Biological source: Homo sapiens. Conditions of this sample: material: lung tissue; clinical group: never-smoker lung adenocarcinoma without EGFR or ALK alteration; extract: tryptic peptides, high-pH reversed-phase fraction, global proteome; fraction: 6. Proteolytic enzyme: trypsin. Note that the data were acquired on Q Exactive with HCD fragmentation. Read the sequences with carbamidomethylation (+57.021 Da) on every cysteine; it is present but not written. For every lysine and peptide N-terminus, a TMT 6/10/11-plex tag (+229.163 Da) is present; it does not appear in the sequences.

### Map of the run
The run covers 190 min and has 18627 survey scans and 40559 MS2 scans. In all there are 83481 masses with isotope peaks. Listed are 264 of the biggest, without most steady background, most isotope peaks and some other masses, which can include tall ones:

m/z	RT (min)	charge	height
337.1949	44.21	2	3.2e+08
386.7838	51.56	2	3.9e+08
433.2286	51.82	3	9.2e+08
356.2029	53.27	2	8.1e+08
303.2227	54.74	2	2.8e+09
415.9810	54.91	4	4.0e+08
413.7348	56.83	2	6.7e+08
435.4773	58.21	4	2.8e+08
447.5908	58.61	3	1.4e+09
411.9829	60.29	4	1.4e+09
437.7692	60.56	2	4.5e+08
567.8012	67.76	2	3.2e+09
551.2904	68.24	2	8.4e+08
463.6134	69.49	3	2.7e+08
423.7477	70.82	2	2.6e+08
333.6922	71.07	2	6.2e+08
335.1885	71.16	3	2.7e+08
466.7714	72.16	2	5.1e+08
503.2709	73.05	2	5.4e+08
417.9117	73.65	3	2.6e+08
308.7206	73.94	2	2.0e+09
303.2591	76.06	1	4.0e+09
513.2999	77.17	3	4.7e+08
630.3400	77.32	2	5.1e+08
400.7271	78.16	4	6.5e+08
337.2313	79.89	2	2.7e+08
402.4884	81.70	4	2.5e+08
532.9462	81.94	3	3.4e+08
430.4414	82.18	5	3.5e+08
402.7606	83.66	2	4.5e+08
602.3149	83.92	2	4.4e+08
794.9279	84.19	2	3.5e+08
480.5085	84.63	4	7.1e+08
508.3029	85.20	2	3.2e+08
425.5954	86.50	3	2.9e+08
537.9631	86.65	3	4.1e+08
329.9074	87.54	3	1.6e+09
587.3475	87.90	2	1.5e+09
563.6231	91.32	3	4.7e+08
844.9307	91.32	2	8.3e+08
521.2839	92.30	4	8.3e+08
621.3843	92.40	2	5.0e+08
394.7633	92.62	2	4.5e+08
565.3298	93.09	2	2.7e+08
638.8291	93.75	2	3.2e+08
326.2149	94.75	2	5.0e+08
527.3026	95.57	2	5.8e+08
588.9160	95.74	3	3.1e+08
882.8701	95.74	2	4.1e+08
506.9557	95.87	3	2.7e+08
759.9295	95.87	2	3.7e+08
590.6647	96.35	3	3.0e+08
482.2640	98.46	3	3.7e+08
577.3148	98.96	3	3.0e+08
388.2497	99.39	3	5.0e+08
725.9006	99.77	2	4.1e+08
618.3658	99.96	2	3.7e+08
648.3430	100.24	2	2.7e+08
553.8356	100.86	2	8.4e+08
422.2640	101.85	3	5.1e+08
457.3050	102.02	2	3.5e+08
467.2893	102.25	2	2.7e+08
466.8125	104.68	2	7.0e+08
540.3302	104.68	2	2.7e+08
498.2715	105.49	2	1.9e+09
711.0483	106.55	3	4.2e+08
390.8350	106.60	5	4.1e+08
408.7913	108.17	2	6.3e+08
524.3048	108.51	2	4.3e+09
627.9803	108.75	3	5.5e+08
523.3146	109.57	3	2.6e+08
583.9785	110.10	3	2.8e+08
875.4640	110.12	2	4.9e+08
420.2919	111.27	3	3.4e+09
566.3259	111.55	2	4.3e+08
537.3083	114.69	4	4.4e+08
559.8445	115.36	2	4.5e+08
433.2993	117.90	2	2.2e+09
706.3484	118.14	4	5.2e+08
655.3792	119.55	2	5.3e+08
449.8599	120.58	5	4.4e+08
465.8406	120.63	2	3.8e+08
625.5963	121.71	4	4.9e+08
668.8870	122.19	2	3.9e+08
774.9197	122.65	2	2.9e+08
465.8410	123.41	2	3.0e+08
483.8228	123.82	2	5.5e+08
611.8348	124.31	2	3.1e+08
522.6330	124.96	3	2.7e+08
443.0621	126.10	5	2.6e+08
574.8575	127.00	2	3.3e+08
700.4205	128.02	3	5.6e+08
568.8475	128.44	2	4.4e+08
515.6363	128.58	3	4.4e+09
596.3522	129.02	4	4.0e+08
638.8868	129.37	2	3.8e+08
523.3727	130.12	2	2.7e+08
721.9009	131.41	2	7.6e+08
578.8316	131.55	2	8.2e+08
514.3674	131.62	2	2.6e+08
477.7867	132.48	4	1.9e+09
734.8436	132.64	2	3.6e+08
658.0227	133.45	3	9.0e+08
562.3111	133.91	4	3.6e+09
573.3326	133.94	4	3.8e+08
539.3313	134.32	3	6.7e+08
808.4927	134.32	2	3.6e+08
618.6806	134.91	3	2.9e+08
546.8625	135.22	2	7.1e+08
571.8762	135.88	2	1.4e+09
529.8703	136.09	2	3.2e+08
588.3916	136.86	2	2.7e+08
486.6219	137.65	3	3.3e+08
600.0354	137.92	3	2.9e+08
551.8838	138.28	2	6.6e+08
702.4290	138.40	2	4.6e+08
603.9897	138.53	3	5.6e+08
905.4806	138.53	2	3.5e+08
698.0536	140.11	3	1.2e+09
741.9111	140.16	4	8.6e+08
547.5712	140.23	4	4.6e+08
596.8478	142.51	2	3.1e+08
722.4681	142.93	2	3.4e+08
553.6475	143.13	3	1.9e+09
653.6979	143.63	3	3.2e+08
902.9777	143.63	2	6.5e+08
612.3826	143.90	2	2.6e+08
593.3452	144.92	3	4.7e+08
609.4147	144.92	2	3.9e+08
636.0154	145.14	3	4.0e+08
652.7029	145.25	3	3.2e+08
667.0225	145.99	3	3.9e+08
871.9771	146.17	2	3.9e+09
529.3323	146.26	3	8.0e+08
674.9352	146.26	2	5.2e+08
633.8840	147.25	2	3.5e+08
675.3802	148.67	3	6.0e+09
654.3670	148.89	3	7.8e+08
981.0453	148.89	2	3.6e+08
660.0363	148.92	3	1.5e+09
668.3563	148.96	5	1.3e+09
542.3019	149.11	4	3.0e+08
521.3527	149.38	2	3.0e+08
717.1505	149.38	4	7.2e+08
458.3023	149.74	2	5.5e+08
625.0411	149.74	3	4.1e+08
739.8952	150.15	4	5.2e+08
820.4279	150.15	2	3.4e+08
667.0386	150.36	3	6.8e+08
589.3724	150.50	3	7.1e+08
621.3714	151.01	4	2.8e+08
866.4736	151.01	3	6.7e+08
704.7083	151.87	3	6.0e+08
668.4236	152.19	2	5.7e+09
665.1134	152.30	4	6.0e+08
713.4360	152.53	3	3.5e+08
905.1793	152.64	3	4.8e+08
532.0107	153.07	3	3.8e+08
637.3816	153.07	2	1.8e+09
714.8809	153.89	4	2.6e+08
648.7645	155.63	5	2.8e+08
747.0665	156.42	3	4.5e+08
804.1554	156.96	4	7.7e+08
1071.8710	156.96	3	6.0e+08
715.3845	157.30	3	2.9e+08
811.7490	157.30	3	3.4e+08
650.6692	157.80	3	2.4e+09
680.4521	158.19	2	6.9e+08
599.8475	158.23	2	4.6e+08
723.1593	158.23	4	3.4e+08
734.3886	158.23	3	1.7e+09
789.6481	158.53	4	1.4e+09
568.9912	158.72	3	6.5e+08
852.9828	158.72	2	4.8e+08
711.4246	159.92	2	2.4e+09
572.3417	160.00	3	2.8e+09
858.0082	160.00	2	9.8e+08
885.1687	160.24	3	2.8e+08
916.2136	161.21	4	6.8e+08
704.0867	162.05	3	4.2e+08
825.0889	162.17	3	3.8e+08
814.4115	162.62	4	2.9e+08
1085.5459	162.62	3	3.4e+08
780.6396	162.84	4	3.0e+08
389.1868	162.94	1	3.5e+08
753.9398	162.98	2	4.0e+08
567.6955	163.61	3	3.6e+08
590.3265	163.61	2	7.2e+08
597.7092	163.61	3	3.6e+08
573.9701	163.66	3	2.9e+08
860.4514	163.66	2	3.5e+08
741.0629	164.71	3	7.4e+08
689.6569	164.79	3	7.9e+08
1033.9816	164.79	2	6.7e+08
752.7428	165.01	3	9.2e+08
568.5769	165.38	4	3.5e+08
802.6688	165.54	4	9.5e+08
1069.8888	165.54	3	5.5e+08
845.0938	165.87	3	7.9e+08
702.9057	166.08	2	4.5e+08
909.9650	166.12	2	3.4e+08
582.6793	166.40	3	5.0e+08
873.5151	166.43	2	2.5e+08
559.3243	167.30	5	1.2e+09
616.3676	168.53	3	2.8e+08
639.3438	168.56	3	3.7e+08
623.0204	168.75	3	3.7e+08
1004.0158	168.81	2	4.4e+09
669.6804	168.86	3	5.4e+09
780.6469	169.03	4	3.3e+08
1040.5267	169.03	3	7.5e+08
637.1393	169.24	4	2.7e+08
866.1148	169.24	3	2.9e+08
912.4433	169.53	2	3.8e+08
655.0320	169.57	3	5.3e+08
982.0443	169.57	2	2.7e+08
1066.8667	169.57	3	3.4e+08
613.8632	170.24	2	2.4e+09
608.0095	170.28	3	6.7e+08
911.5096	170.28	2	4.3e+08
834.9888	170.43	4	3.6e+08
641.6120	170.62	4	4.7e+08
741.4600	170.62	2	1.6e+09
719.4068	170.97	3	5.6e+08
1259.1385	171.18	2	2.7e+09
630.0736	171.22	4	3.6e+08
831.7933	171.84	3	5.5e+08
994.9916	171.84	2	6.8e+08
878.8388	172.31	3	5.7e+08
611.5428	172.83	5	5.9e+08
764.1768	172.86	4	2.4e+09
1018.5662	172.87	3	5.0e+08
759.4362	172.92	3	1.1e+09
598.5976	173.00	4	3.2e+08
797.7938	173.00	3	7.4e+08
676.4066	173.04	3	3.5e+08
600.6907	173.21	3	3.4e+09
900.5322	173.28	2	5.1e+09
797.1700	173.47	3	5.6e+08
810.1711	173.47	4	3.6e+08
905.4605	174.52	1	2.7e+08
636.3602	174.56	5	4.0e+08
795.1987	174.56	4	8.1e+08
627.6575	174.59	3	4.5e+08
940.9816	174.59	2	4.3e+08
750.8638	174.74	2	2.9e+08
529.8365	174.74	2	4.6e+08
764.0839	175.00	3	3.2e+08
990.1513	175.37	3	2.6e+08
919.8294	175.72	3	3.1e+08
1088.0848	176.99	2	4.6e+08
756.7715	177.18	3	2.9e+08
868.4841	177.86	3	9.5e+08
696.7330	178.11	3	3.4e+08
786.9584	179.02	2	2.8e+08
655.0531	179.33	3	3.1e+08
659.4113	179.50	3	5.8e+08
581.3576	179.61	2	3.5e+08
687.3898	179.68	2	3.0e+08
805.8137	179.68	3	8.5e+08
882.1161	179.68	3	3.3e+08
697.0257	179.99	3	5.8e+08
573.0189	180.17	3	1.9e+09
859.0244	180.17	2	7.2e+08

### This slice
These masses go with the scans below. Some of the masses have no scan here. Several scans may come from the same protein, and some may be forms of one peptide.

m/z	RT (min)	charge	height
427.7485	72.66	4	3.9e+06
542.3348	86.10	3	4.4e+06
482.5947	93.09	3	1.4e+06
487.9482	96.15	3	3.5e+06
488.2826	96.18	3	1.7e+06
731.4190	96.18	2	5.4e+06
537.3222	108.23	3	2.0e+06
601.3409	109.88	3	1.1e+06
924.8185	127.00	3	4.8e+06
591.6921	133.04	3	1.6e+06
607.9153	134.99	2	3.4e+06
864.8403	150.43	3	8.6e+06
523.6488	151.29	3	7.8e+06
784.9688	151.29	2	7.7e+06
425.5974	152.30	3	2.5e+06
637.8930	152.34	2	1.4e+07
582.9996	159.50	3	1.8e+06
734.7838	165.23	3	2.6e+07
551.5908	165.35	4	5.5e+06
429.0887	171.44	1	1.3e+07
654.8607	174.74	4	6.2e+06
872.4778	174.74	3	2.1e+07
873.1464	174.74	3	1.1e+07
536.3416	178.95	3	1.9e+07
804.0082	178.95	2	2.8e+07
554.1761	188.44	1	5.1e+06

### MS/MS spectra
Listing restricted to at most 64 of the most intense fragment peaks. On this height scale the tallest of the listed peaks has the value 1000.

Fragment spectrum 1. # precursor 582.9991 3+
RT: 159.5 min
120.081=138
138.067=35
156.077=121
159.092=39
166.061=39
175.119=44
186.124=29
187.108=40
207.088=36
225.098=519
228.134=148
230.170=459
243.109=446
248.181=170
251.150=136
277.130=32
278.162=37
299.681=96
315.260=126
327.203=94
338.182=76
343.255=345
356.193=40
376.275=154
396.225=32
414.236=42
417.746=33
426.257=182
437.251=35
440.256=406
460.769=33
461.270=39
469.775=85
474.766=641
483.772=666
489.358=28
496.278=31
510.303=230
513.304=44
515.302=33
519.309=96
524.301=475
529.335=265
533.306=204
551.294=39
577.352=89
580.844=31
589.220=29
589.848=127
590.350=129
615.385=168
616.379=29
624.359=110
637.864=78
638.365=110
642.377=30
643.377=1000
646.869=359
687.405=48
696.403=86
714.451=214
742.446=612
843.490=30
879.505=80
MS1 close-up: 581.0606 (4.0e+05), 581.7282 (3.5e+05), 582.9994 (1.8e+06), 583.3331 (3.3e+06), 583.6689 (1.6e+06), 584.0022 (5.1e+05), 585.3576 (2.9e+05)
Interpreted peaks:
mz,ion
643.377,b(3)
483.772,b(6) 2+
474.766,b(6)-H2O 2+
742.446,b(4)
225.098,y(2)-H2O
524.301,b(7)-H2O 2+
230.170,whole tag
243.109,y(2)
440.256,b(5) 2+
646.869,b(9) 2+
343.255,b(1)
529.335,b(2)
714.451,a(4)
533.306,b(7) 2+
615.385,a(3)
228.134,y(4) 2+
251.150,LH internal
590.350,b(8) 2+ iso1
589.848,b(8) 2+
315.260,a(1)
638.365,b(9)-H2O 2+ iso1
327.203,VLN internal
696.403,b(10) 2+
879.505,b(5)
637.864,b(9)-H2O 2+
338.182,y(3)-H2O
687.405,b(10)-H2O 2+
414.236,SVLN internal
356.193,y(3)
187.108,SV internal
551.294,y(5)-H2O
159.092,Imm-W
437.251,y(4)-H2O
580.844,b(8)-H2O 2+
Putative IDs: {"IWNVHSVLNVLHS": "99%"}
From: Eukaryotic translation initiation factor 3 subunit L (EIF3L, Q9Y262)

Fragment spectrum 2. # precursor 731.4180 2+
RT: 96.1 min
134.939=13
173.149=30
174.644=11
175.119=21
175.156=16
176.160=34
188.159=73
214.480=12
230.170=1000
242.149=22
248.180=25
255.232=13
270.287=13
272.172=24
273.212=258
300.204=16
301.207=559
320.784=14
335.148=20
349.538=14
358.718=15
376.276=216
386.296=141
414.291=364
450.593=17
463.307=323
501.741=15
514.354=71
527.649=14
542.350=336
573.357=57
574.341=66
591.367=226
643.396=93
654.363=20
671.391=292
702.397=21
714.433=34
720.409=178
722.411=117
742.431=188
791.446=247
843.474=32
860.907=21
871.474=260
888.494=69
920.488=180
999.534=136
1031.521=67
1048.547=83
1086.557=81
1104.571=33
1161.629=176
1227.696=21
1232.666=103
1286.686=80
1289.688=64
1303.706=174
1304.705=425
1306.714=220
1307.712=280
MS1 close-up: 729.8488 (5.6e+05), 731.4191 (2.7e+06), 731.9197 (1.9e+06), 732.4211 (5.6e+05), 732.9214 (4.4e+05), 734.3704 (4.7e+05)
Interpreted peaks:
mz,ion
230.170,whole tag
301.207,b(1)
414.291,b(2)
542.350,b(3)
463.307,y(2)
671.391,b(4)
871.474,b(6)
273.212,a(1)
791.446,y(5)
591.367,y(3)
376.276,y(1)
742.431,b(5)
920.488,y(6)
720.409,y(4)
1161.629,y(8)
386.296,a(2)
999.534,b(7)
722.411,prec-H2O 2+
643.396,a(4)
1048.547,y(7)
1086.557,b(8)
514.354,a(3)
1031.521,y(7)-NH3
574.341,y(3)-NH3
573.357,y(3)-H2O
714.433,a(5)
843.474,a(6)
242.149,LQ internal
702.397,y(4)-H2O
654.363,b(4)-NH3
Putative IDs: {"ALQEAEQSK": "99%"}
From: E3 ubiquitin-protein ligase TRIM47 (TRIM47, Q96LD4)

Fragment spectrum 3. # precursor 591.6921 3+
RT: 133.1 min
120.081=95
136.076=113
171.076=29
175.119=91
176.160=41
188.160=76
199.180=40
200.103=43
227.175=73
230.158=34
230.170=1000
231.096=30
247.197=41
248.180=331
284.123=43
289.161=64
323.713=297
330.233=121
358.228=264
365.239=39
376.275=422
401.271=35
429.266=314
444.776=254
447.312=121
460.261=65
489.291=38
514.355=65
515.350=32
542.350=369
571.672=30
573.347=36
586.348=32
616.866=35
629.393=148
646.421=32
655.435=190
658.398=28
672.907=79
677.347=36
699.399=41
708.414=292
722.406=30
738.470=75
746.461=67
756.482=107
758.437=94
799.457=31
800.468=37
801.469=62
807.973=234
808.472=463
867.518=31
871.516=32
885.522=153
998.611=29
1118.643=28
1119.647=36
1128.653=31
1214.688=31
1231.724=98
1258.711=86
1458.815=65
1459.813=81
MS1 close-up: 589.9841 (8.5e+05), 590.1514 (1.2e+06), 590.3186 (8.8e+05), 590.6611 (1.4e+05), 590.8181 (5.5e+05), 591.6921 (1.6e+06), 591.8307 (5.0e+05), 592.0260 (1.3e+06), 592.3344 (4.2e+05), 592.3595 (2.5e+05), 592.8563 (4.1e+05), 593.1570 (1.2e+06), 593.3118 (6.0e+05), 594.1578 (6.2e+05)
Interpreted peaks:
mz,ion
230.170,whole tag
376.275,y(1)
542.350,b(3)
429.266,b(2)
323.713,y(3) 2+
358.228,b(1)
444.776,y(5) 2+
655.435,b(4)
885.522,b(6)
629.393,y(3)-NH3
330.233,a(1)
756.482,b(5)
1231.724,y(8)
758.437,y(4)-NH3
672.907,y(9) 2+
738.470,b(5)-H2O
227.175,LL internal
514.355,a(3)
699.399,b(10) 2+
199.180,LL-CO internal
1119.647,y(7) iso1
401.271,a(2)
646.421,y(3)
515.350,y(2)-NH3
871.516,y(5)-NH3
867.518,b(6)-H2O
1214.688,y(8)-NH3
231.096,TE internal
998.611,b(7)
1118.643,y(7)
Putative IDs: {"QALLTELENRK": "99%"}
From: Protein salvador homolog 1 (SAV1, Q9H4B6)

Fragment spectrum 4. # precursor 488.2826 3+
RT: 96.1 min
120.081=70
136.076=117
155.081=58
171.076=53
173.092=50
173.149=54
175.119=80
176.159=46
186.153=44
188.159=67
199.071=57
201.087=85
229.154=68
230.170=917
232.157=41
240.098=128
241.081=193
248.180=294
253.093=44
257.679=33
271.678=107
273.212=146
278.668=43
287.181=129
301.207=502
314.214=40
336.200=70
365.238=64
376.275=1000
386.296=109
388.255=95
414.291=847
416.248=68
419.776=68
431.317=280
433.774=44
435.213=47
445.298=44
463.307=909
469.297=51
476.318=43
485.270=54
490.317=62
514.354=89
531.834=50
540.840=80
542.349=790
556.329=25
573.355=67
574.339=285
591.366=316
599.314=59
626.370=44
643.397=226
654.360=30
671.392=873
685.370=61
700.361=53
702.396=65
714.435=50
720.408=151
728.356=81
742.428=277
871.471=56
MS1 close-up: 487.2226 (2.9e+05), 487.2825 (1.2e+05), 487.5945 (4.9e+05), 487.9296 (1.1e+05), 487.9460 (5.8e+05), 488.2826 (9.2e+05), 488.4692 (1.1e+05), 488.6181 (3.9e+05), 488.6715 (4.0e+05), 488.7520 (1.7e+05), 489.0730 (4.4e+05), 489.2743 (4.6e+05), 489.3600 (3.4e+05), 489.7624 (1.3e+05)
Interpreted peaks:
mz,ion
376.275,y(1)
230.170,whole tag
463.307,y(2)
671.392,b(4)
414.291,b(2)
542.349,b(3)
301.207,b(1)
591.366,y(3)
574.339,y(3)-NH3
742.428,b(5)
643.397,a(4)
720.408,y(4)
273.212,a(1)
287.181,y(3)-H2O 2+
386.296,a(2)
514.354,a(3)
201.087,EA internal
573.355,y(3)-H2O
702.396,y(4)-H2O
871.471,b(6)
173.092,EA-CO internal
714.435,a(5)
445.298,y(2)-H2O
232.157,y(2) 2+
654.360,b(4)-NH3
Putative IDs: {"ALQEAEQSK via the M+1 peak": "99%"}
From: E3 ubiquitin-protein ligase TRIM47 (TRIM47, Q96LD4)

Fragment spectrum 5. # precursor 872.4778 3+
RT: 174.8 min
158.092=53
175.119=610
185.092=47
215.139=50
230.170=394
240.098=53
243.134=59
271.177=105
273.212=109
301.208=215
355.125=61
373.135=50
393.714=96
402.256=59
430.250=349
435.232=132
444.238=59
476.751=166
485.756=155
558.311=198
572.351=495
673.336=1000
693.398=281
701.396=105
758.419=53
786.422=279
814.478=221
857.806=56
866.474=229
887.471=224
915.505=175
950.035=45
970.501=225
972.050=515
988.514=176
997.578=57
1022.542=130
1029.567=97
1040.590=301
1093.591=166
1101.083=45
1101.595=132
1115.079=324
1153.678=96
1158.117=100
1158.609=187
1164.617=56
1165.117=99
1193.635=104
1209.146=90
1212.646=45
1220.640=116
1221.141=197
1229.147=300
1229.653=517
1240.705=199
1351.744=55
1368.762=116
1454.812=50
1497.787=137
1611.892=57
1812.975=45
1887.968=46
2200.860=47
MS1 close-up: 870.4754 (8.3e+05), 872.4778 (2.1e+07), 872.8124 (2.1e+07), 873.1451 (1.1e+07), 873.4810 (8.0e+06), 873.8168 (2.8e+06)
Interpreted peaks:
mz,ion
673.336,b(4)
175.119,y(1)
972.050,y(17) 2+
572.351,y(5)
230.170,whole tag
430.250,b(2)
1115.079,b(18) 2+
1040.590,y(9)-NH3
693.398,y(12) 2+
786.422,b(5)
866.474,prec-H2O 3+
970.501,b(7)-H2O
887.471,b(6)
814.478,y(7)
301.208,b(1)
1240.705,y(11)-NH3
558.311,b(3)
1158.609,y(20) 2+ iso1
988.514,b(7)
915.505,y(16) 2+
1093.591,y(19) 2+
1497.787,y(13)-NH3
1101.595,b(8)
1022.542,b(16) 2+
1368.762,y(12)-NH3
273.212,a(1)
701.396,y(6)
271.177,y(2)-NH3
1158.117,y(20) 2+
1165.117,b(19) 2+ iso1
1029.567,y(18) 2+
1153.678,y(10)-NH3
355.125,EQD-H2O internal
402.256,a(2)
243.134,LE internal
1164.617,b(19) 2+
158.092,y(1)-NH3
215.139,IT internal
373.135,EQD internal
1812.975,y(16)-NH3
1212.646,b(9)-H2O
Putative IDs: {"AEQDITTLEQSISRLEGQVLR": "99%"}
From: Leucine-rich repeat flightless-interacting protein 2 (LRRFIP2, Q9Y608)

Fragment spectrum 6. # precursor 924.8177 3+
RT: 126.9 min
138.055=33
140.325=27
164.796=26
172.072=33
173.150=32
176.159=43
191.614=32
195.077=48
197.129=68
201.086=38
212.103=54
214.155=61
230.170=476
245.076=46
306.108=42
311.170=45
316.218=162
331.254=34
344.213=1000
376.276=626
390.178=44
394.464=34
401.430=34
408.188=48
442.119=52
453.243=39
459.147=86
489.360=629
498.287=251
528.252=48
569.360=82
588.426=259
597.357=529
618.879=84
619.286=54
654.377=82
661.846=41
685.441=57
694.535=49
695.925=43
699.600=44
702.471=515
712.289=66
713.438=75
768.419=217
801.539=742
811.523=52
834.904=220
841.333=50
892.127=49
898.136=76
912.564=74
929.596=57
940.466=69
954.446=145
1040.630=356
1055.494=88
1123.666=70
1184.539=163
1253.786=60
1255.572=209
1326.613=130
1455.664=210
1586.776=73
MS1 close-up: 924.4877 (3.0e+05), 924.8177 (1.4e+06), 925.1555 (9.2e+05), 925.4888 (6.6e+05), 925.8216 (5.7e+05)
Interpreted peaks:
mz,ion
344.213,b(1)
801.539,y(5)
489.360,y(2)
376.276,y(1)
597.357,b(4)
702.471,y(4)
230.170,whole tag
1040.630,y(7)-NH3
588.426,y(3)
498.287,b(3)
768.419,b(6)
1455.664,b(13)
1255.572,b(11)
1184.539,b(10)
316.218,a(1)
1326.613,b(12)
1055.494,b(9)
569.360,a(4)
654.377,b(5)
912.564,y(6)-NH3
940.466,b(8)
929.596,y(6)
685.441,y(4)-NH3
245.076,DE internal
311.170,PGVG internal
201.086,EA internal
172.072,GN internal
Putative IDs: {"NPGVGNGDDEAAELM(+15.99)QQVNVLK": "90%"}
From: Microtubule-associated protein RP/EB family member 1 (MAPRE1, Q15691)

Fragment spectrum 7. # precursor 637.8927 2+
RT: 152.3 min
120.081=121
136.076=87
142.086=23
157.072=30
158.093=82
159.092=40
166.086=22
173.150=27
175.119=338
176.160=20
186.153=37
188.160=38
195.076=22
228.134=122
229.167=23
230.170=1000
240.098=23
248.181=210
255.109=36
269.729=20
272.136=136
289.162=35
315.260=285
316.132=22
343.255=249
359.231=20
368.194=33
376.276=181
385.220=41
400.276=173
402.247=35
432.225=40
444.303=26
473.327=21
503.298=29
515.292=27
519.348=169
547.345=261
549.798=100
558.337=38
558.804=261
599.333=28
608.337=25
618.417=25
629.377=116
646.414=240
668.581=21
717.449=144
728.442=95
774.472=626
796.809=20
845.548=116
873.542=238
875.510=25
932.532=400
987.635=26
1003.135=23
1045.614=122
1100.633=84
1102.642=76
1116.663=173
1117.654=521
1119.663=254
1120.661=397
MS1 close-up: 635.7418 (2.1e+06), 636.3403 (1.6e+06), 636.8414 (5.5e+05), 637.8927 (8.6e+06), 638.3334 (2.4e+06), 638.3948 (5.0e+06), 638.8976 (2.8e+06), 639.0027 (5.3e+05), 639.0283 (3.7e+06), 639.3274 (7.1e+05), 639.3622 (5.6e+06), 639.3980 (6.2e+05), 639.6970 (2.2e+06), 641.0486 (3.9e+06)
Interpreted peaks:
mz,ion
230.170,whole tag
774.472,b(6)
932.532,y(9)
175.119,y(1)
315.260,a(1)
547.345,b(3)
343.255,b(1)
646.414,b(4)
873.542,b(7)
400.276,b(2)
519.348,a(3)
717.449,b(5)
272.136,y(2)-NH3
228.134,IN internal
120.081,Imm-F
629.377,y(6)
845.548,a(7)
728.442,y(7)
158.093,y(1)-NH3
385.220,y(3)-NH3
558.337,y(5)
402.247,y(3)
289.162,y(2)
875.510,y(8)
618.417,a(4)
Putative IDs: {"LGFVAGVINR": "99%"}
From: V-type proton ATPase 116 kDa subunit a 1 (ATP6V0A1, Q93050)

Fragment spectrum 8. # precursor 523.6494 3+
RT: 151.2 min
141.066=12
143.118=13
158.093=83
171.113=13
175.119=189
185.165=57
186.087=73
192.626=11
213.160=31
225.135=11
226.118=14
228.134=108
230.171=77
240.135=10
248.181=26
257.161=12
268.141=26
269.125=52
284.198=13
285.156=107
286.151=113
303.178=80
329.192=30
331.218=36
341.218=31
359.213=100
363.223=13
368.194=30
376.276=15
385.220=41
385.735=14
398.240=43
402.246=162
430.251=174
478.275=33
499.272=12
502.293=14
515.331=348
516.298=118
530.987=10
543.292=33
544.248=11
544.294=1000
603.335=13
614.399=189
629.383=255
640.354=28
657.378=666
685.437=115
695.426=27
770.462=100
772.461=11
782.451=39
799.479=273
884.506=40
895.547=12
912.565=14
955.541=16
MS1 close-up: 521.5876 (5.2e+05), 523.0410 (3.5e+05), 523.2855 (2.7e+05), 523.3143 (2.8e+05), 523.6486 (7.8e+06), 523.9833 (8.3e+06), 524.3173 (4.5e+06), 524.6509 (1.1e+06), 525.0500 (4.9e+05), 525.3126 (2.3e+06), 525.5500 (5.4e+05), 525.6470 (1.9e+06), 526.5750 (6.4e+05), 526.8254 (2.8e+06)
Interpreted peaks:
mz,ion
544.294,b(3)
657.378,b(4)
515.331,y(4)
799.479,y(7)
629.383,a(4)
175.119,y(1)
614.399,y(5)
430.251,b(2)
402.246,y(3)
516.298,a(3)
685.437,y(6)
286.151,y(2)-NH3
228.134,NL internal
285.156,NAV internal
770.462,b(5)
359.213,b(1)
158.093,y(1)-NH3
303.178,y(2)
230.171,whole tag
186.087,AN internal
185.165,VI-CO internal
398.240,LNAV internal
385.220,y(3)-NH3
884.506,b(6)
782.451,y(7)-NH3
331.218,a(1)
341.218,NLL internal
213.160,VI internal
640.354,b(4)-NH3
955.541,b(7)
912.565,y(8)
284.198,AVI internal
143.118,AV-CO internal
171.113,AV internal
Putative IDs: {"EANLLNAVIVQR": "99%"}
From: NSFL1 cofactor p47 (NSFL1C, Q9UNZ2)

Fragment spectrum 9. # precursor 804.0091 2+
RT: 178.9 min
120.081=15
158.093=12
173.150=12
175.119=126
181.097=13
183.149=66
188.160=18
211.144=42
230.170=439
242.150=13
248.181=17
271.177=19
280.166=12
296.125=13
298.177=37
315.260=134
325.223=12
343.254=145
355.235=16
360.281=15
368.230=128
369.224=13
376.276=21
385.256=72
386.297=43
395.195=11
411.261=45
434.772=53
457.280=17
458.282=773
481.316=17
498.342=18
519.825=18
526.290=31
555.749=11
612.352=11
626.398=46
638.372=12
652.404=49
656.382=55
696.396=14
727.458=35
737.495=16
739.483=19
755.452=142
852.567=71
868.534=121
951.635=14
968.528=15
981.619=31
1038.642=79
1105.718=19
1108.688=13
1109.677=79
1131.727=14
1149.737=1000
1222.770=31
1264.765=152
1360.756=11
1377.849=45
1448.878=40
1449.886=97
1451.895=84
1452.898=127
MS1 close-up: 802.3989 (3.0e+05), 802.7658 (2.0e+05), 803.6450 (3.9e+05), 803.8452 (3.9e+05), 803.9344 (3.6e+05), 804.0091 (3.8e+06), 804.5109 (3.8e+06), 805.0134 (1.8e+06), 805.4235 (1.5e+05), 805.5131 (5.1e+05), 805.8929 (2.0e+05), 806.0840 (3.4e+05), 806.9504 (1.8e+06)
Interpreted peaks:
mz,ion
1149.737,y(11)
458.282,b(2)
230.170,whole tag
1264.765,y(12)
343.254,b(1)
755.452,b(5)
315.260,a(1)
368.230,y(3)-NH3
175.119,y(1)
868.534,b(6)
1038.642,b(8)
1109.677,b(9)
385.256,y(3)
852.567,y(8)
183.149,LP-CO internal
656.382,b(4)
626.398,y(6)
411.261,PTVL internal
211.144,LP internal
298.177,PTV internal
727.458,a(5)
981.619,b(7)
1222.770,b(10)
739.483,y(7)
271.177,y(2)-NH3
498.342,y(4)
481.316,y(4)-NH3
355.235,LLGA internal
951.635,y(9)
1131.727,y(11)-H2O
242.150,LGA internal
158.093,y(1)-NH3
638.372,b(4)-H2O
280.166,PTV-H2O internal
Putative IDs: {"IDPTVLLGALPLR": "99%"}
From: Phosphatidylglycerophosphatase and protein-tyrosine phosphatase 1 (PTPMT1, Q8WUK0)

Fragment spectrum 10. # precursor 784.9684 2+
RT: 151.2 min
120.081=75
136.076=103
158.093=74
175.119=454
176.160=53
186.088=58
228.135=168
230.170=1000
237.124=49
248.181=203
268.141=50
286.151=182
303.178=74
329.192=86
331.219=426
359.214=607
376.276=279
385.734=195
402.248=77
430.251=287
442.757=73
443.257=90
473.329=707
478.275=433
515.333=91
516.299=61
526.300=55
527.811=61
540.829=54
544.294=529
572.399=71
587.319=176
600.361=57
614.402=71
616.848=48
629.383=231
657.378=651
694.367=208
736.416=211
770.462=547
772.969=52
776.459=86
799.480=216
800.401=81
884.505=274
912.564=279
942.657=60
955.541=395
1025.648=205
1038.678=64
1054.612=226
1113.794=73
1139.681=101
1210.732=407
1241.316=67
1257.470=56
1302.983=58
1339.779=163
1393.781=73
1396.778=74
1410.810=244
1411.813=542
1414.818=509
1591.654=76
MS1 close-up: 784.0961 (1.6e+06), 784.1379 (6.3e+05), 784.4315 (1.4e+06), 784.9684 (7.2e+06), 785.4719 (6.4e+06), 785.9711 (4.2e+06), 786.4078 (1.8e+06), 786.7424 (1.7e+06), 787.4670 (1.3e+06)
Same neutral mass as scan 8, in a different charge state and at about the same time. Recurring here: that scan's b(7), y(1), y(2), y(3), y(4), y(5), y(7) and y(8).
Interpreted peaks:
mz,ion
230.170,whole tag
657.378,b(4)
359.214,b(1)
770.462,b(5)
544.294,b(3)
175.119,y(1)
331.219,a(1)
1210.732,y(11)
955.541,b(7)
430.251,b(2)
912.564,y(8)
884.505,b(6)
629.383,a(4)
1054.612,b(8)
799.480,y(7)
1025.648,y(9)
286.151,y(2)-NH3
228.135,NL internal
1139.681,y(10)
515.333,y(4)
776.459,prec-NH3 2+
402.248,y(3)
303.178,y(2)
158.093,y(1)-NH3
614.402,y(5)
516.299,a(3)
186.088,AN internal
Putative IDs: {"EANLLNAVIVQR": "99%"}
From: NSFL1 cofactor p47 (NSFL1C, Q9UNZ2)

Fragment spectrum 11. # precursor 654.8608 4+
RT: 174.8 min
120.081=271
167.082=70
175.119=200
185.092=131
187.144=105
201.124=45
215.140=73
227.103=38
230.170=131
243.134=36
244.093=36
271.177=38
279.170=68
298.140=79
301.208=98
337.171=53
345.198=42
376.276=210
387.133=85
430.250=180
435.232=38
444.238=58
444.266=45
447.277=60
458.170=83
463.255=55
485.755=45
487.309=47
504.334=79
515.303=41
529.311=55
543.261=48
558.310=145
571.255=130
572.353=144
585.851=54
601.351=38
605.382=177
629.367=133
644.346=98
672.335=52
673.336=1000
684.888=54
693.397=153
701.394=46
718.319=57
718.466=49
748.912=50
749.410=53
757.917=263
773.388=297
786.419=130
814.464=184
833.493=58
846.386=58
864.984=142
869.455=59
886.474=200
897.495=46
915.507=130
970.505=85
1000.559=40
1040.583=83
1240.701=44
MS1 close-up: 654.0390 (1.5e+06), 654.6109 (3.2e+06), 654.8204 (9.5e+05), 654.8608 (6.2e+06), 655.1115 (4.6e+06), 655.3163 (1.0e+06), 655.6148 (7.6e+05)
Interpreted peaks:
mz,ion
673.336,b(4)
757.917,y(13) 2+
175.119,y(1)
430.250,b(2)
693.397,y(12) 2+
558.310,b(3)
572.353,y(5)
864.984,y(15) 2+
629.367,y(11) 2+
230.170,whole tag
915.507,y(16) 2+
786.419,b(5)
187.144,IT-CO internal
301.208,b(1)
970.505,b(7)-H2O
1040.583,y(9)-NH3
215.140,IT internal
869.455,b(6)-H2O
529.311,y(9) 2+
585.851,y(10) 2+
684.888,y(12)-NH3 2+
749.410,y(13)-NH3 2+
748.912,y(13)-H2O 2+
701.394,y(6)
201.124,SI internal
1240.701,y(11)-NH3
271.177,y(2)-NH3
243.134,LE internal
244.093,QD internal
Putative IDs: {"AEQDITTLEQSISRLEGQVLR via the M+1 peak": "99%"}
From: Leucine-rich repeat flightless-interacting protein 2 (LRRFIP2, Q9Y608)

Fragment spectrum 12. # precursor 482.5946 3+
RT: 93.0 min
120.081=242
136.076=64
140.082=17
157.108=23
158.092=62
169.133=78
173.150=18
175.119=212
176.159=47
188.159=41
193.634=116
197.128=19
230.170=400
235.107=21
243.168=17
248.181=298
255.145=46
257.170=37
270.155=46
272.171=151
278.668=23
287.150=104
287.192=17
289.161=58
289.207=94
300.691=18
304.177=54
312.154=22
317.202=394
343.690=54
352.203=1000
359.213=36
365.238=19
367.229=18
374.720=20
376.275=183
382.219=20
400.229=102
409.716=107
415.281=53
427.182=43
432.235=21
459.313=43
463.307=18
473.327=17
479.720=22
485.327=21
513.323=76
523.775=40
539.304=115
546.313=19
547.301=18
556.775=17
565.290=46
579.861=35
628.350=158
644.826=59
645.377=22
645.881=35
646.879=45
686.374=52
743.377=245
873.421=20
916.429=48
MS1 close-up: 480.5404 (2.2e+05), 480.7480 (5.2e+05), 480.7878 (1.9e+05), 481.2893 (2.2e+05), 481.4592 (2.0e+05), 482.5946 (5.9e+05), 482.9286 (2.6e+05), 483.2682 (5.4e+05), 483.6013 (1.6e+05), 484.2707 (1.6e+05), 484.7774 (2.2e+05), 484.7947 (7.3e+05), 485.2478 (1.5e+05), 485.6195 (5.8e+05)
Interpreted peaks:
mz,ion
352.203,y(5) 2+
230.170,whole tag
317.202,b(1)
743.377,b(5)
120.081,Imm-F
175.119,y(1)
628.350,b(4)
272.171,y(2)
539.304,y(4)-NH3
409.716,y(6) 2+
400.229,y(3)
289.207,a(1)
169.133,PV-CO internal
513.323,b(3)
158.092,y(1)-NH3
343.690,y(5)-NH3 2+
304.177,FR internal
686.374,y(5)-NH3
916.429,y(7)-NH3
270.155,y(4)-NH3 2+
255.145,y(2)-NH3
565.290,y(9) 2+
427.182,PVDD internal
523.775,b(7) 2+
278.668,y(4) 2+
157.108,y(1)-H2O
312.154,PVD internal
485.327,a(3)
432.235,FRQ internal
382.219,y(3)-H2O
197.128,PV internal
556.775,y(9)-NH3 2+
Putative IDs: {"SPVDDFRQPR": "99%"}
From: Occludin (OCLN, Q16625)

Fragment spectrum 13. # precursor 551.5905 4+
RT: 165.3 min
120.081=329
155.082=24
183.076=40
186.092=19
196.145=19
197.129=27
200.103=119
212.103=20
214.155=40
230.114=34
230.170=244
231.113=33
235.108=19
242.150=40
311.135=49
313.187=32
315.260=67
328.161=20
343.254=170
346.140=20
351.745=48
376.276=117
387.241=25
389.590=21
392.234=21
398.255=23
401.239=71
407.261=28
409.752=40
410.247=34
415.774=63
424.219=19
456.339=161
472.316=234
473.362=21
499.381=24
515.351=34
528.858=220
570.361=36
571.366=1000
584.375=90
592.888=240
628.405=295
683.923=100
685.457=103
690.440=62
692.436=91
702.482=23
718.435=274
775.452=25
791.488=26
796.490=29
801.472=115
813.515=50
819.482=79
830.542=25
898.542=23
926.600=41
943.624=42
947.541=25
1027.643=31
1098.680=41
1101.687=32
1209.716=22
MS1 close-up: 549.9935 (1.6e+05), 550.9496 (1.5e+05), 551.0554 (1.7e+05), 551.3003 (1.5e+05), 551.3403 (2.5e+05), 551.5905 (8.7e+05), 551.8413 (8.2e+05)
Interpreted peaks:
mz,ion
571.366,b(3)
120.081,Imm-F
628.405,y(9) 2+
718.435,b(4)
230.170,whole tag
592.888,y(8) 2+
472.316,y(6) 2+
528.858,y(7) 2+
343.254,b(1)
456.339,b(2)
200.103,QA internal
376.276,y(1)
801.472,b(5)-H2O
685.457,y(4)-NH3
683.923,y(10)-NH3 2+
692.436,y(10) 2+
584.375,y(8)-NH3 2+
819.482,b(5)
315.260,a(1)
415.774,y(5) 2+
690.440,a(4)
813.515,y(5)-NH3
351.745,y(4) 2+
943.624,y(6)
926.600,y(6)-NH3
242.150,QI internal
214.155,QI-CO internal
230.114,TQ internal
515.351,y(2)-NH3
313.187,AQI internal
407.261,y(5)-NH3 2+
791.488,a(5)
830.542,y(5)
947.541,b(6)
702.482,y(4)
328.161,QAQ internal
212.103,TQ-H2O internal
Putative IDs: {"LLDFTQAQILQGLRK via the M+1 peak": "99%"}
From: NBAS subunit of NRZ tethering complex (NBAS, A2RRP1)

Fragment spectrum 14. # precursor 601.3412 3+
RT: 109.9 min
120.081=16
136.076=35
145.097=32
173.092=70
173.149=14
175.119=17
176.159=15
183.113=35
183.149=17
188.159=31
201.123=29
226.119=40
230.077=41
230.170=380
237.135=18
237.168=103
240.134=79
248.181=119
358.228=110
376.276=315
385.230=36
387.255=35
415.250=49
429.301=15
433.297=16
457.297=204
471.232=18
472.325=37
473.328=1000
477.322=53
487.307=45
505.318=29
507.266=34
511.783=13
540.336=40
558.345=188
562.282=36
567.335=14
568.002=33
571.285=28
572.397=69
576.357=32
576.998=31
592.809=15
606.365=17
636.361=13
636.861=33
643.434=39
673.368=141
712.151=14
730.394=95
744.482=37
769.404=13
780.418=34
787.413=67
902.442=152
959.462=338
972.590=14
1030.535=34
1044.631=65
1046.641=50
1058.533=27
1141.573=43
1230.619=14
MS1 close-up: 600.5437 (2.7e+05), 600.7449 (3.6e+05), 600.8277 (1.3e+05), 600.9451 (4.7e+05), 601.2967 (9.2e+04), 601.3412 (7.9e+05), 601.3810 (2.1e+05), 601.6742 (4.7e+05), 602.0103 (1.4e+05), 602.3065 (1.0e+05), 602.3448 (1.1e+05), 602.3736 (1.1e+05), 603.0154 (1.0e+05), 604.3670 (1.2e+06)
Interpreted peaks:
mz,ion
473.328,y(2)
230.170,whole tag
959.462,b(8)
376.276,y(1)
457.297,b(2)
558.345,b(3)
902.442,b(7)
673.368,b(4)
358.228,b(1)
237.168,y(2) 2+
730.394,b(5)
173.092,TA internal
572.397,y(3)
787.413,b(6)
1141.573,b(10)-H2O
230.077,N(+0.98)GG internal
540.336,b(3)-H2O
643.434,y(4)
744.482,y(5)
183.113,VT-H2O internal
1030.535,a(9)
145.097,TA-CO internal
201.123,VT internal
1058.533,b(9)
429.301,a(2)
1230.619,b(11)
769.404,b(6)-H2O
Putative IDs: {"QVTN(+0.98)GGDGVTAVPK": "99%"}
From: NBAS subunit of NRZ tethering complex (NBAS, A2RRP1)

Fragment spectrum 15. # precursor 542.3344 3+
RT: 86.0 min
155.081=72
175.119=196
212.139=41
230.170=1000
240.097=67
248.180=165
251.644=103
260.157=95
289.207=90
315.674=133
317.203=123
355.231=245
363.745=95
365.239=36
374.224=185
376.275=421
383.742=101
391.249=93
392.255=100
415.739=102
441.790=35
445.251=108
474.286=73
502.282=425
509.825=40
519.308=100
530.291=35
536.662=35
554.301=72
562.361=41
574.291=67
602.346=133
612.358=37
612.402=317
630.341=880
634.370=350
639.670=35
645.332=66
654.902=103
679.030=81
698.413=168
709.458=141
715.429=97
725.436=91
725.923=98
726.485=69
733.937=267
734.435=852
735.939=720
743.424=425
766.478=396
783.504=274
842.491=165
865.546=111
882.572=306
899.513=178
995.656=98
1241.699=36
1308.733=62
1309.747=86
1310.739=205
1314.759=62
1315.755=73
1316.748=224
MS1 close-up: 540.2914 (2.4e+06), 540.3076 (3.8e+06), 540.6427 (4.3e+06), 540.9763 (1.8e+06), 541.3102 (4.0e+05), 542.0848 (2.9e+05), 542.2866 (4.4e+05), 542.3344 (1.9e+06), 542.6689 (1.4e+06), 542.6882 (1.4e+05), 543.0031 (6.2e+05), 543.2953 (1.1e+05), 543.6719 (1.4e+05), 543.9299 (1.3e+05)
Interpreted peaks:
mz,ion
230.170,whole tag
630.341,b(4)
502.282,b(3)
743.424,b(5)
376.275,y(1)
766.478,y(5)-NH3
612.402,y(3)-NH3
882.572,y(6)
783.504,y(5)
355.231,y(4)-NH3 2+
374.224,b(2)
899.513,b(7)
842.491,b(6)
709.458,y(4)-NH3
602.346,a(4)
317.203,b(1)
865.546,y(6)-NH3
654.902,y(10) 2+
383.742,y(5)-NH3 2+
392.255,y(5) 2+
995.656,y(7)
715.429,a(5)
363.745,y(4) 2+
289.207,a(1)
474.286,a(3)
155.081,GP internal
726.485,y(4)
562.361,y(8) 2+
441.790,y(6) 2+
536.662,prec-NH3 3+
Putative IDs: {"SGQQIVGPPRK": "99%"}
From: NSFL1 cofactor p47 (NSFL1C, Q9UNZ2)

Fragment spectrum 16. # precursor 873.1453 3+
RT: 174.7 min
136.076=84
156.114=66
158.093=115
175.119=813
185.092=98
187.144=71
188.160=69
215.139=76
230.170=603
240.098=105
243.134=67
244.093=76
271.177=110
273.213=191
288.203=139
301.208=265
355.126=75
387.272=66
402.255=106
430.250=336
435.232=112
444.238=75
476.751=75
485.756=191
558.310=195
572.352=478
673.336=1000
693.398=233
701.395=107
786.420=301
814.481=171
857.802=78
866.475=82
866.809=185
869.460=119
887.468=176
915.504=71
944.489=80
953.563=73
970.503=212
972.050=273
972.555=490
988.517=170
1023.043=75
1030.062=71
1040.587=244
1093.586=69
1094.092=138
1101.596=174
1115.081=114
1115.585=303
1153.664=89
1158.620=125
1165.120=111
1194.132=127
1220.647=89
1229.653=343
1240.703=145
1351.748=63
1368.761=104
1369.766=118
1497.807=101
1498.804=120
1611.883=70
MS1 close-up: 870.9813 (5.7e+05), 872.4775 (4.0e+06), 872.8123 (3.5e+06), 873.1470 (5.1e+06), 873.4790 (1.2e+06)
Interpreted peaks:
mz,ion
673.336,b(4)
175.119,y(1)
230.170,whole tag
972.555,y(17) 2+ iso1
572.352,y(5)
430.250,b(2)
1115.585,b(18) 2+ iso1
786.420,b(5)
972.050,y(17) 2+
301.208,b(1)
1040.587,y(9)-NH3
693.398,y(12) 2+
970.503,b(7)-H2O
558.310,b(3)
273.213,a(1)
866.809,prec-NH3 3+
887.468,b(6)
1101.596,b(8)
814.481,y(7)
988.517,b(7)
1240.703,y(11)-NH3
288.203,y(2)
1094.092,y(19) 2+ iso1
1498.804,y(13)-NH3 iso1
869.460,b(6)-H2O
1369.766,y(12)-NH3 iso1
158.093,y(1)-NH3
1115.081,b(18) 2+
271.177,y(2)-NH3
701.395,y(6)
402.255,a(2)
1368.761,y(12)-NH3
1497.807,y(13)-NH3
1153.664,y(10)-NH3
866.475,prec-H2O 3+
215.139,IT internal
244.093,QD internal
187.144,IT-CO internal
915.504,y(16) 2+
1093.586,y(19) 2+
243.134,LE internal
387.272,y(3)
Putative IDs: {"AEQDITTLEQSISRLEGQVLR via the M+2 peak": "99%"}
From: Leucine-rich repeat flightless-interacting protein 2 (LRRFIP2, Q9Y608)

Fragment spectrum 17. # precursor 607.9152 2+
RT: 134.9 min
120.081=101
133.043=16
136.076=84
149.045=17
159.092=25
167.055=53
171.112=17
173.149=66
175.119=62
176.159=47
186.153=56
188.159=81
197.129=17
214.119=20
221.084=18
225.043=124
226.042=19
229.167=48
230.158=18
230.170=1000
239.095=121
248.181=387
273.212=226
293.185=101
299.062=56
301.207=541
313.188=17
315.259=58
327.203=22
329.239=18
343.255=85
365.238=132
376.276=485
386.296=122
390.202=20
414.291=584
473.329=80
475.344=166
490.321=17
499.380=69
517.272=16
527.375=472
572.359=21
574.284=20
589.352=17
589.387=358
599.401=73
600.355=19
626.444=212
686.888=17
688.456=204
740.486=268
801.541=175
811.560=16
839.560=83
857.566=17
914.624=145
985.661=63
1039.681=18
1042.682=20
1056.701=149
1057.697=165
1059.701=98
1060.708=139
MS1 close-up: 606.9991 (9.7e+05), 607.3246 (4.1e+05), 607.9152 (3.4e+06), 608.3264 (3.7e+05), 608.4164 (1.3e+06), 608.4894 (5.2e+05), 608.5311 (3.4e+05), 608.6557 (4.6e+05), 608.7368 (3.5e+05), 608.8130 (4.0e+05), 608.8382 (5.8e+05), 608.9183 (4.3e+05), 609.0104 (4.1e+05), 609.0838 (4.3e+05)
Interpreted peaks:
mz,ion
230.170,whole tag
414.291,b(2)
301.207,b(1)
376.276,y(1)
527.375,b(3)
589.387,y(3)
740.486,b(5)
273.212,a(1)
626.444,b(4)
688.456,y(4)
801.541,y(5)
475.344,y(2)
914.624,y(6)
386.296,a(2)
839.560,b(6)
599.401,prec-NH3 2+
499.380,a(3)
327.203,LVN internal
572.359,y(3)-NH3
214.119,VN internal
313.188,VNV internal
811.560,a(6)
Putative IDs: {"ALLVNVK": "99%"}
From: Phosphatidylinositol 4,5-bisphosphate 3-kinase catalytic subunit delta isoform (PIK3CD, O00329)

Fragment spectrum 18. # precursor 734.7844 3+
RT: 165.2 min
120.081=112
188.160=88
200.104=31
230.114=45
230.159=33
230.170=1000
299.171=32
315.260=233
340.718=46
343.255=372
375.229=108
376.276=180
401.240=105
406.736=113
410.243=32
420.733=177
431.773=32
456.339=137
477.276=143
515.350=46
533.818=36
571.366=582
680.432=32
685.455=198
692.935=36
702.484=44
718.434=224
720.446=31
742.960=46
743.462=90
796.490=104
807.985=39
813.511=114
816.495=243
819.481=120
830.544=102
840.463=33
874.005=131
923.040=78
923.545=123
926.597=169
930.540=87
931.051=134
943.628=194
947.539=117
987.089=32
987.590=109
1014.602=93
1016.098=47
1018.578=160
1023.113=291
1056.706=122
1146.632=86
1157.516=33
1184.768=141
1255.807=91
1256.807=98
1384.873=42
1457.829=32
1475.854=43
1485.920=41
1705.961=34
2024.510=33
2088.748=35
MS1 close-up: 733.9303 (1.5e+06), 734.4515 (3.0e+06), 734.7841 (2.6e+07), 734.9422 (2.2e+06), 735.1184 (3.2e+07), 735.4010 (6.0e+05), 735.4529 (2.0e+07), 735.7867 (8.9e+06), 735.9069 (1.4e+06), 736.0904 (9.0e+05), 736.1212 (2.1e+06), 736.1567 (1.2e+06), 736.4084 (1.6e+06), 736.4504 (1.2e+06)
Interpreted peaks:
mz,ion
230.170,whole tag
571.366,b(3)
343.255,b(1)
816.495,y(12) 2+
315.260,a(1)
718.434,b(4)
685.455,y(4)-NH3
943.628,y(6)
376.276,y(1)
926.597,y(6)-NH3
1018.578,b(7)
1184.768,y(8)
456.339,b(2)
874.005,y(13) 2+
1056.706,y(7)
819.481,b(5)
947.539,b(6)
813.511,y(5)-NH3
120.081,Imm-F
830.544,y(5)
1256.807,y(9) iso1
1255.807,y(9)
1146.632,b(8)
515.350,y(2)-NH3
742.960,y(11) 2+
230.114,TQ internal
702.484,y(4)
807.985,y(12)-NH3 2+
299.171,LQG internal
200.104,QA internal
Putative IDs: {"LLDFTQAQILQGLRK": "99%"}
From: NBAS subunit of NRZ tethering complex (NBAS, A2RRP1)

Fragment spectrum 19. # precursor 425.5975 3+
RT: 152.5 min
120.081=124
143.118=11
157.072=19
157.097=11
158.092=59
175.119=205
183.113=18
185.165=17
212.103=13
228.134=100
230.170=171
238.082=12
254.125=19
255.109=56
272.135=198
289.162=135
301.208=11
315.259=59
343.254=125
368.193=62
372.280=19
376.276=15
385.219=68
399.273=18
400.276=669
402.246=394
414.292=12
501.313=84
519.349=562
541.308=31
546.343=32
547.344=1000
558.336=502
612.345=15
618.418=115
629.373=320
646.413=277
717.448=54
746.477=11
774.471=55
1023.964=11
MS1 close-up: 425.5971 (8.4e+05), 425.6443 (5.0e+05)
Same neutral mass as scan 7, at another charge and at about the same time. The peaks in common include that scan's b(4), b(5), b(6), y(1), y(2), y(3), y(5) and y(6).
Interpreted peaks:
mz,ion
547.344,b(3)
400.276,b(2)
519.349,a(3)
558.336,y(5)
402.246,y(3)
629.373,y(6)
646.413,b(4)
175.119,y(1)
272.135,y(2)-NH3
230.170,whole tag
289.162,y(2)
343.254,b(1)
120.081,Imm-F
618.418,a(4)
228.134,IN internal
501.313,y(4)
385.219,y(3)-NH3
315.259,a(1)
158.092,y(1)-NH3
774.471,b(6)
717.448,b(5)
541.308,y(5)-NH3
372.280,a(2)
612.345,y(6)-NH3
157.097,GV internal
746.477,a(6)
Putative IDs: {"LGFVAGVINR": "99%"}
From: V-type proton ATPase 116 kDa subunit a 1 (ATP6V0A1, Q93050)

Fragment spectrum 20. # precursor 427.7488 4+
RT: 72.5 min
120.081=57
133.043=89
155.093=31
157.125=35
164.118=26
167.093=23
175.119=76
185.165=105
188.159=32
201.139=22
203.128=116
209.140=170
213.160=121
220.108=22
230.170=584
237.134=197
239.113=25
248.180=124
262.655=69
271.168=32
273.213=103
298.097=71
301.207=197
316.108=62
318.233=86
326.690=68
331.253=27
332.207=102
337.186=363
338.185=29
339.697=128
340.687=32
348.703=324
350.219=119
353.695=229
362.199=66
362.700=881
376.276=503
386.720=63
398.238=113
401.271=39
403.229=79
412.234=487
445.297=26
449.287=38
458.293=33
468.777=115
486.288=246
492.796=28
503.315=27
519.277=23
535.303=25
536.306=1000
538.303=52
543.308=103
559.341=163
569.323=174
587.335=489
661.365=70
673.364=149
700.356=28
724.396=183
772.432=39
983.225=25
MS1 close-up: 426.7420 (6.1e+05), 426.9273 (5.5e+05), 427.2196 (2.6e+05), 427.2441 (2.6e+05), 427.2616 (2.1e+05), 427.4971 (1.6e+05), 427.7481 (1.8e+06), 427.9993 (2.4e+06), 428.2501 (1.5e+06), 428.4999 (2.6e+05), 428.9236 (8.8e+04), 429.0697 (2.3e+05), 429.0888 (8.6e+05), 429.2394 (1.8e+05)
Interpreted peaks:
mz,ion
536.306,y(2)
362.700,b(5) 2+
230.170,whole tag
376.276,y(1)
587.335,b(4)
412.234,b(6) 2+
337.186,y(3) 2+
486.288,b(3)
353.695,b(5)-H2O 2+
237.134,HV internal
301.207,b(1)
724.396,b(5)
569.323,b(4)-H2O
209.140,HV-CO internal
559.341,a(4)
673.364,y(3)
213.160,VL internal
350.219,HVL internal
468.777,b(7) 2+
185.165,VL-CO internal
273.213,a(1)
133.043,Imm-C(cam)
403.229,b(6)-H2O 2+
298.097,HC internal
386.720,y(4) 2+
401.271,a(2)
772.432,y(4)
449.287,HVLV internal
458.293,a(3)
338.185,THV internal
492.796,y(6) 2+
239.113,TH internal
519.277,y(2)-NH3
Putative IDs: {"AQGTHVLVHCK": "99%"}
From: Protein phosphatase Slingshot homolog 3 (SSH3, Q8TE77)

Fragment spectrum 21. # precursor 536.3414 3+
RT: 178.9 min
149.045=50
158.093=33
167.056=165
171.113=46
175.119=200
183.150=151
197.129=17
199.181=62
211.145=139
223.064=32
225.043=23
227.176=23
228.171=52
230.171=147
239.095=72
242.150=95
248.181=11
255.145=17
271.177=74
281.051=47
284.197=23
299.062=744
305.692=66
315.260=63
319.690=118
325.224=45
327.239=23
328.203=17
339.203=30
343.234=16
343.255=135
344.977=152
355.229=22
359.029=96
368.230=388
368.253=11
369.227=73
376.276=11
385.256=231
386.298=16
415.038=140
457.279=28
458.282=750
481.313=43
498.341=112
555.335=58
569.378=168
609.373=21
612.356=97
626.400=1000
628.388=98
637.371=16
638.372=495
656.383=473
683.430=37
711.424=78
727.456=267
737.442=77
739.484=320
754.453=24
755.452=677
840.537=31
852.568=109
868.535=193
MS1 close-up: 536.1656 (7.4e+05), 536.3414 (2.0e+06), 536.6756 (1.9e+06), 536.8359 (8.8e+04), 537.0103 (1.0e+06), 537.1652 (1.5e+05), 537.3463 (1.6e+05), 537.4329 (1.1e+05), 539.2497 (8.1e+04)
The same neutral mass as scan 9, at another charge and at about the same time. Recurring here: that scan's b(5), b(6), y(1), y(3), y(4), y(6), y(7) and y(8).
Interpreted peaks:
mz,ion
626.400,y(6)
458.282,b(2)
755.452,b(5)
638.372,b(4)-H2O
656.383,b(4)
368.230,y(3)-NH3
739.484,y(7)
727.456,a(5)
385.256,y(3)
175.119,y(1)
868.535,b(6)
569.378,y(5)
183.150,LP-CO internal
230.171,whole tag
211.145,LP internal
343.255,b(1)
498.341,y(4)
852.568,y(8)
628.388,a(4)
242.150,LGA internal
737.442,b(5)-H2O
271.177,y(2)-NH3
315.260,a(1)
199.181,LL-CO internal
555.335,b(3)
171.113,LG internal
481.313,y(4)-NH3
158.093,y(1)-NH3
840.537,a(6)
339.203,GALP internal
284.197,LLG internal
227.176,LL internal
609.373,y(6)-NH3
Putative IDs: {"IDPTVLLGALPLR": "99%"}
From: Phosphatidylglycerophosphatase and protein-tyrosine phosphatase 1 (PTPMT1, Q8WUK0)

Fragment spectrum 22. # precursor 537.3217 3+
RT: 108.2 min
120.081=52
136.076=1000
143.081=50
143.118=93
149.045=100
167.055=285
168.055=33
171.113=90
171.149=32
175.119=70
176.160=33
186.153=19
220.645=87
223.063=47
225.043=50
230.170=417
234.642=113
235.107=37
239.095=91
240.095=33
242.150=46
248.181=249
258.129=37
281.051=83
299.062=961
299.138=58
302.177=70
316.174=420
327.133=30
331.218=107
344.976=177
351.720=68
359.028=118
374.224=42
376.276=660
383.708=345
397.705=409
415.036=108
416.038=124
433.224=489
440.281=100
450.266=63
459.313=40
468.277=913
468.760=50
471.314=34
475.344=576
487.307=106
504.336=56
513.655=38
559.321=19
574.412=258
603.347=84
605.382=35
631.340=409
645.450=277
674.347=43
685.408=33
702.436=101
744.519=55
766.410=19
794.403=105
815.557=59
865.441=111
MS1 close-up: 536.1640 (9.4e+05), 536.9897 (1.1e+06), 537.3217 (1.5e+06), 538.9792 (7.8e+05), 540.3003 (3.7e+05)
Interpreted peaks: nothing assigned
Putative IDs: unassigned

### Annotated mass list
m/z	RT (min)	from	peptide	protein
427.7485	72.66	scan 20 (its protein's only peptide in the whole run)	AQGTHVLVHCK	SSH3 (rests on one peptide)
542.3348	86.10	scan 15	SGQQIVGPPRK	NSFL1C
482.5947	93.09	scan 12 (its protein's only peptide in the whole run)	SPVDDFRQPR	OCLN (rests on one peptide)
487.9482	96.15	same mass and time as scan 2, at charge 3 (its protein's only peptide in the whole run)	ALQEAEQSK	TRIM47 (rests on one peptide)
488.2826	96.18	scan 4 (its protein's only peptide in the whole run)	ALQEAEQSK via the M+1 peak	TRIM47 (rests on one peptide)
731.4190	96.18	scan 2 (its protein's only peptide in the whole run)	ALQEAEQSK	TRIM47 (rests on one peptide)
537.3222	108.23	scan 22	no label	-
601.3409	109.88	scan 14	QVTN(+0.98)GGDGVTAVPK	NBAS
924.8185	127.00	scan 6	NPGVGNGDDEAAELM(+15.99)QQVNVLK	MAPRE1
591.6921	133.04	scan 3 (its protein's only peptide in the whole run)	QALLTELENRK	SAV1 (rests on one peptide)
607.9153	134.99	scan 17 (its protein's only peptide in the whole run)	ALLVNVK	PIK3CD (rests on one peptide)
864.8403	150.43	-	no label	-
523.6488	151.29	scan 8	EANLLNAVIVQR	NSFL1C
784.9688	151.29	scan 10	EANLLNAVIVQR	NSFL1C
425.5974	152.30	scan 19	LGFVAGVINR	ATP6V0A1
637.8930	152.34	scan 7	LGFVAGVINR	ATP6V0A1
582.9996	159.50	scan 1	IWNVHSVLNVLHS	EIF3L
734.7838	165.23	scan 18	LLDFTQAQILQGLRK	NBAS
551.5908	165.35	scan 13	LLDFTQAQILQGLRK via the M+1 peak	NBAS
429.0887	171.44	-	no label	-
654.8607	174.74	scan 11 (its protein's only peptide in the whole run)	AEQDITTLEQSISRLEGQVLR via the M+1 peak	LRRFIP2 (rests on one peptide)
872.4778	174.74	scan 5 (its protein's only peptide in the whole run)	AEQDITTLEQSISRLEGQVLR	LRRFIP2 (rests on one peptide)
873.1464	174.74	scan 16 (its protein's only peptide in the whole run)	AEQDITTLEQSISRLEGQVLR via the M+2 peak	LRRFIP2 (rests on one peptide)
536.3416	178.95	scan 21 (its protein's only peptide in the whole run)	IDPTVLLGALPLR	PTPMT1 (rests on one peptide)
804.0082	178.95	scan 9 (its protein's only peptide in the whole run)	IDPTVLLGALPLR	PTPMT1 (rests on one peptide)
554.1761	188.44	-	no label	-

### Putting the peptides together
- Scans 8, 10 and 15: 2 peptides of NSFL1 cofactor p47 (NSFL1C, Q9UNZ2). These scans cover residues 102-112 and 357-368 of its 370 residues.
- Scans 13, 14 and 18: 2 peptides of NBAS subunit of NRZ tethering complex (NBAS, A2RRP1). These scans cover residues 285-298 and 1639-1653 of its 2371 residues.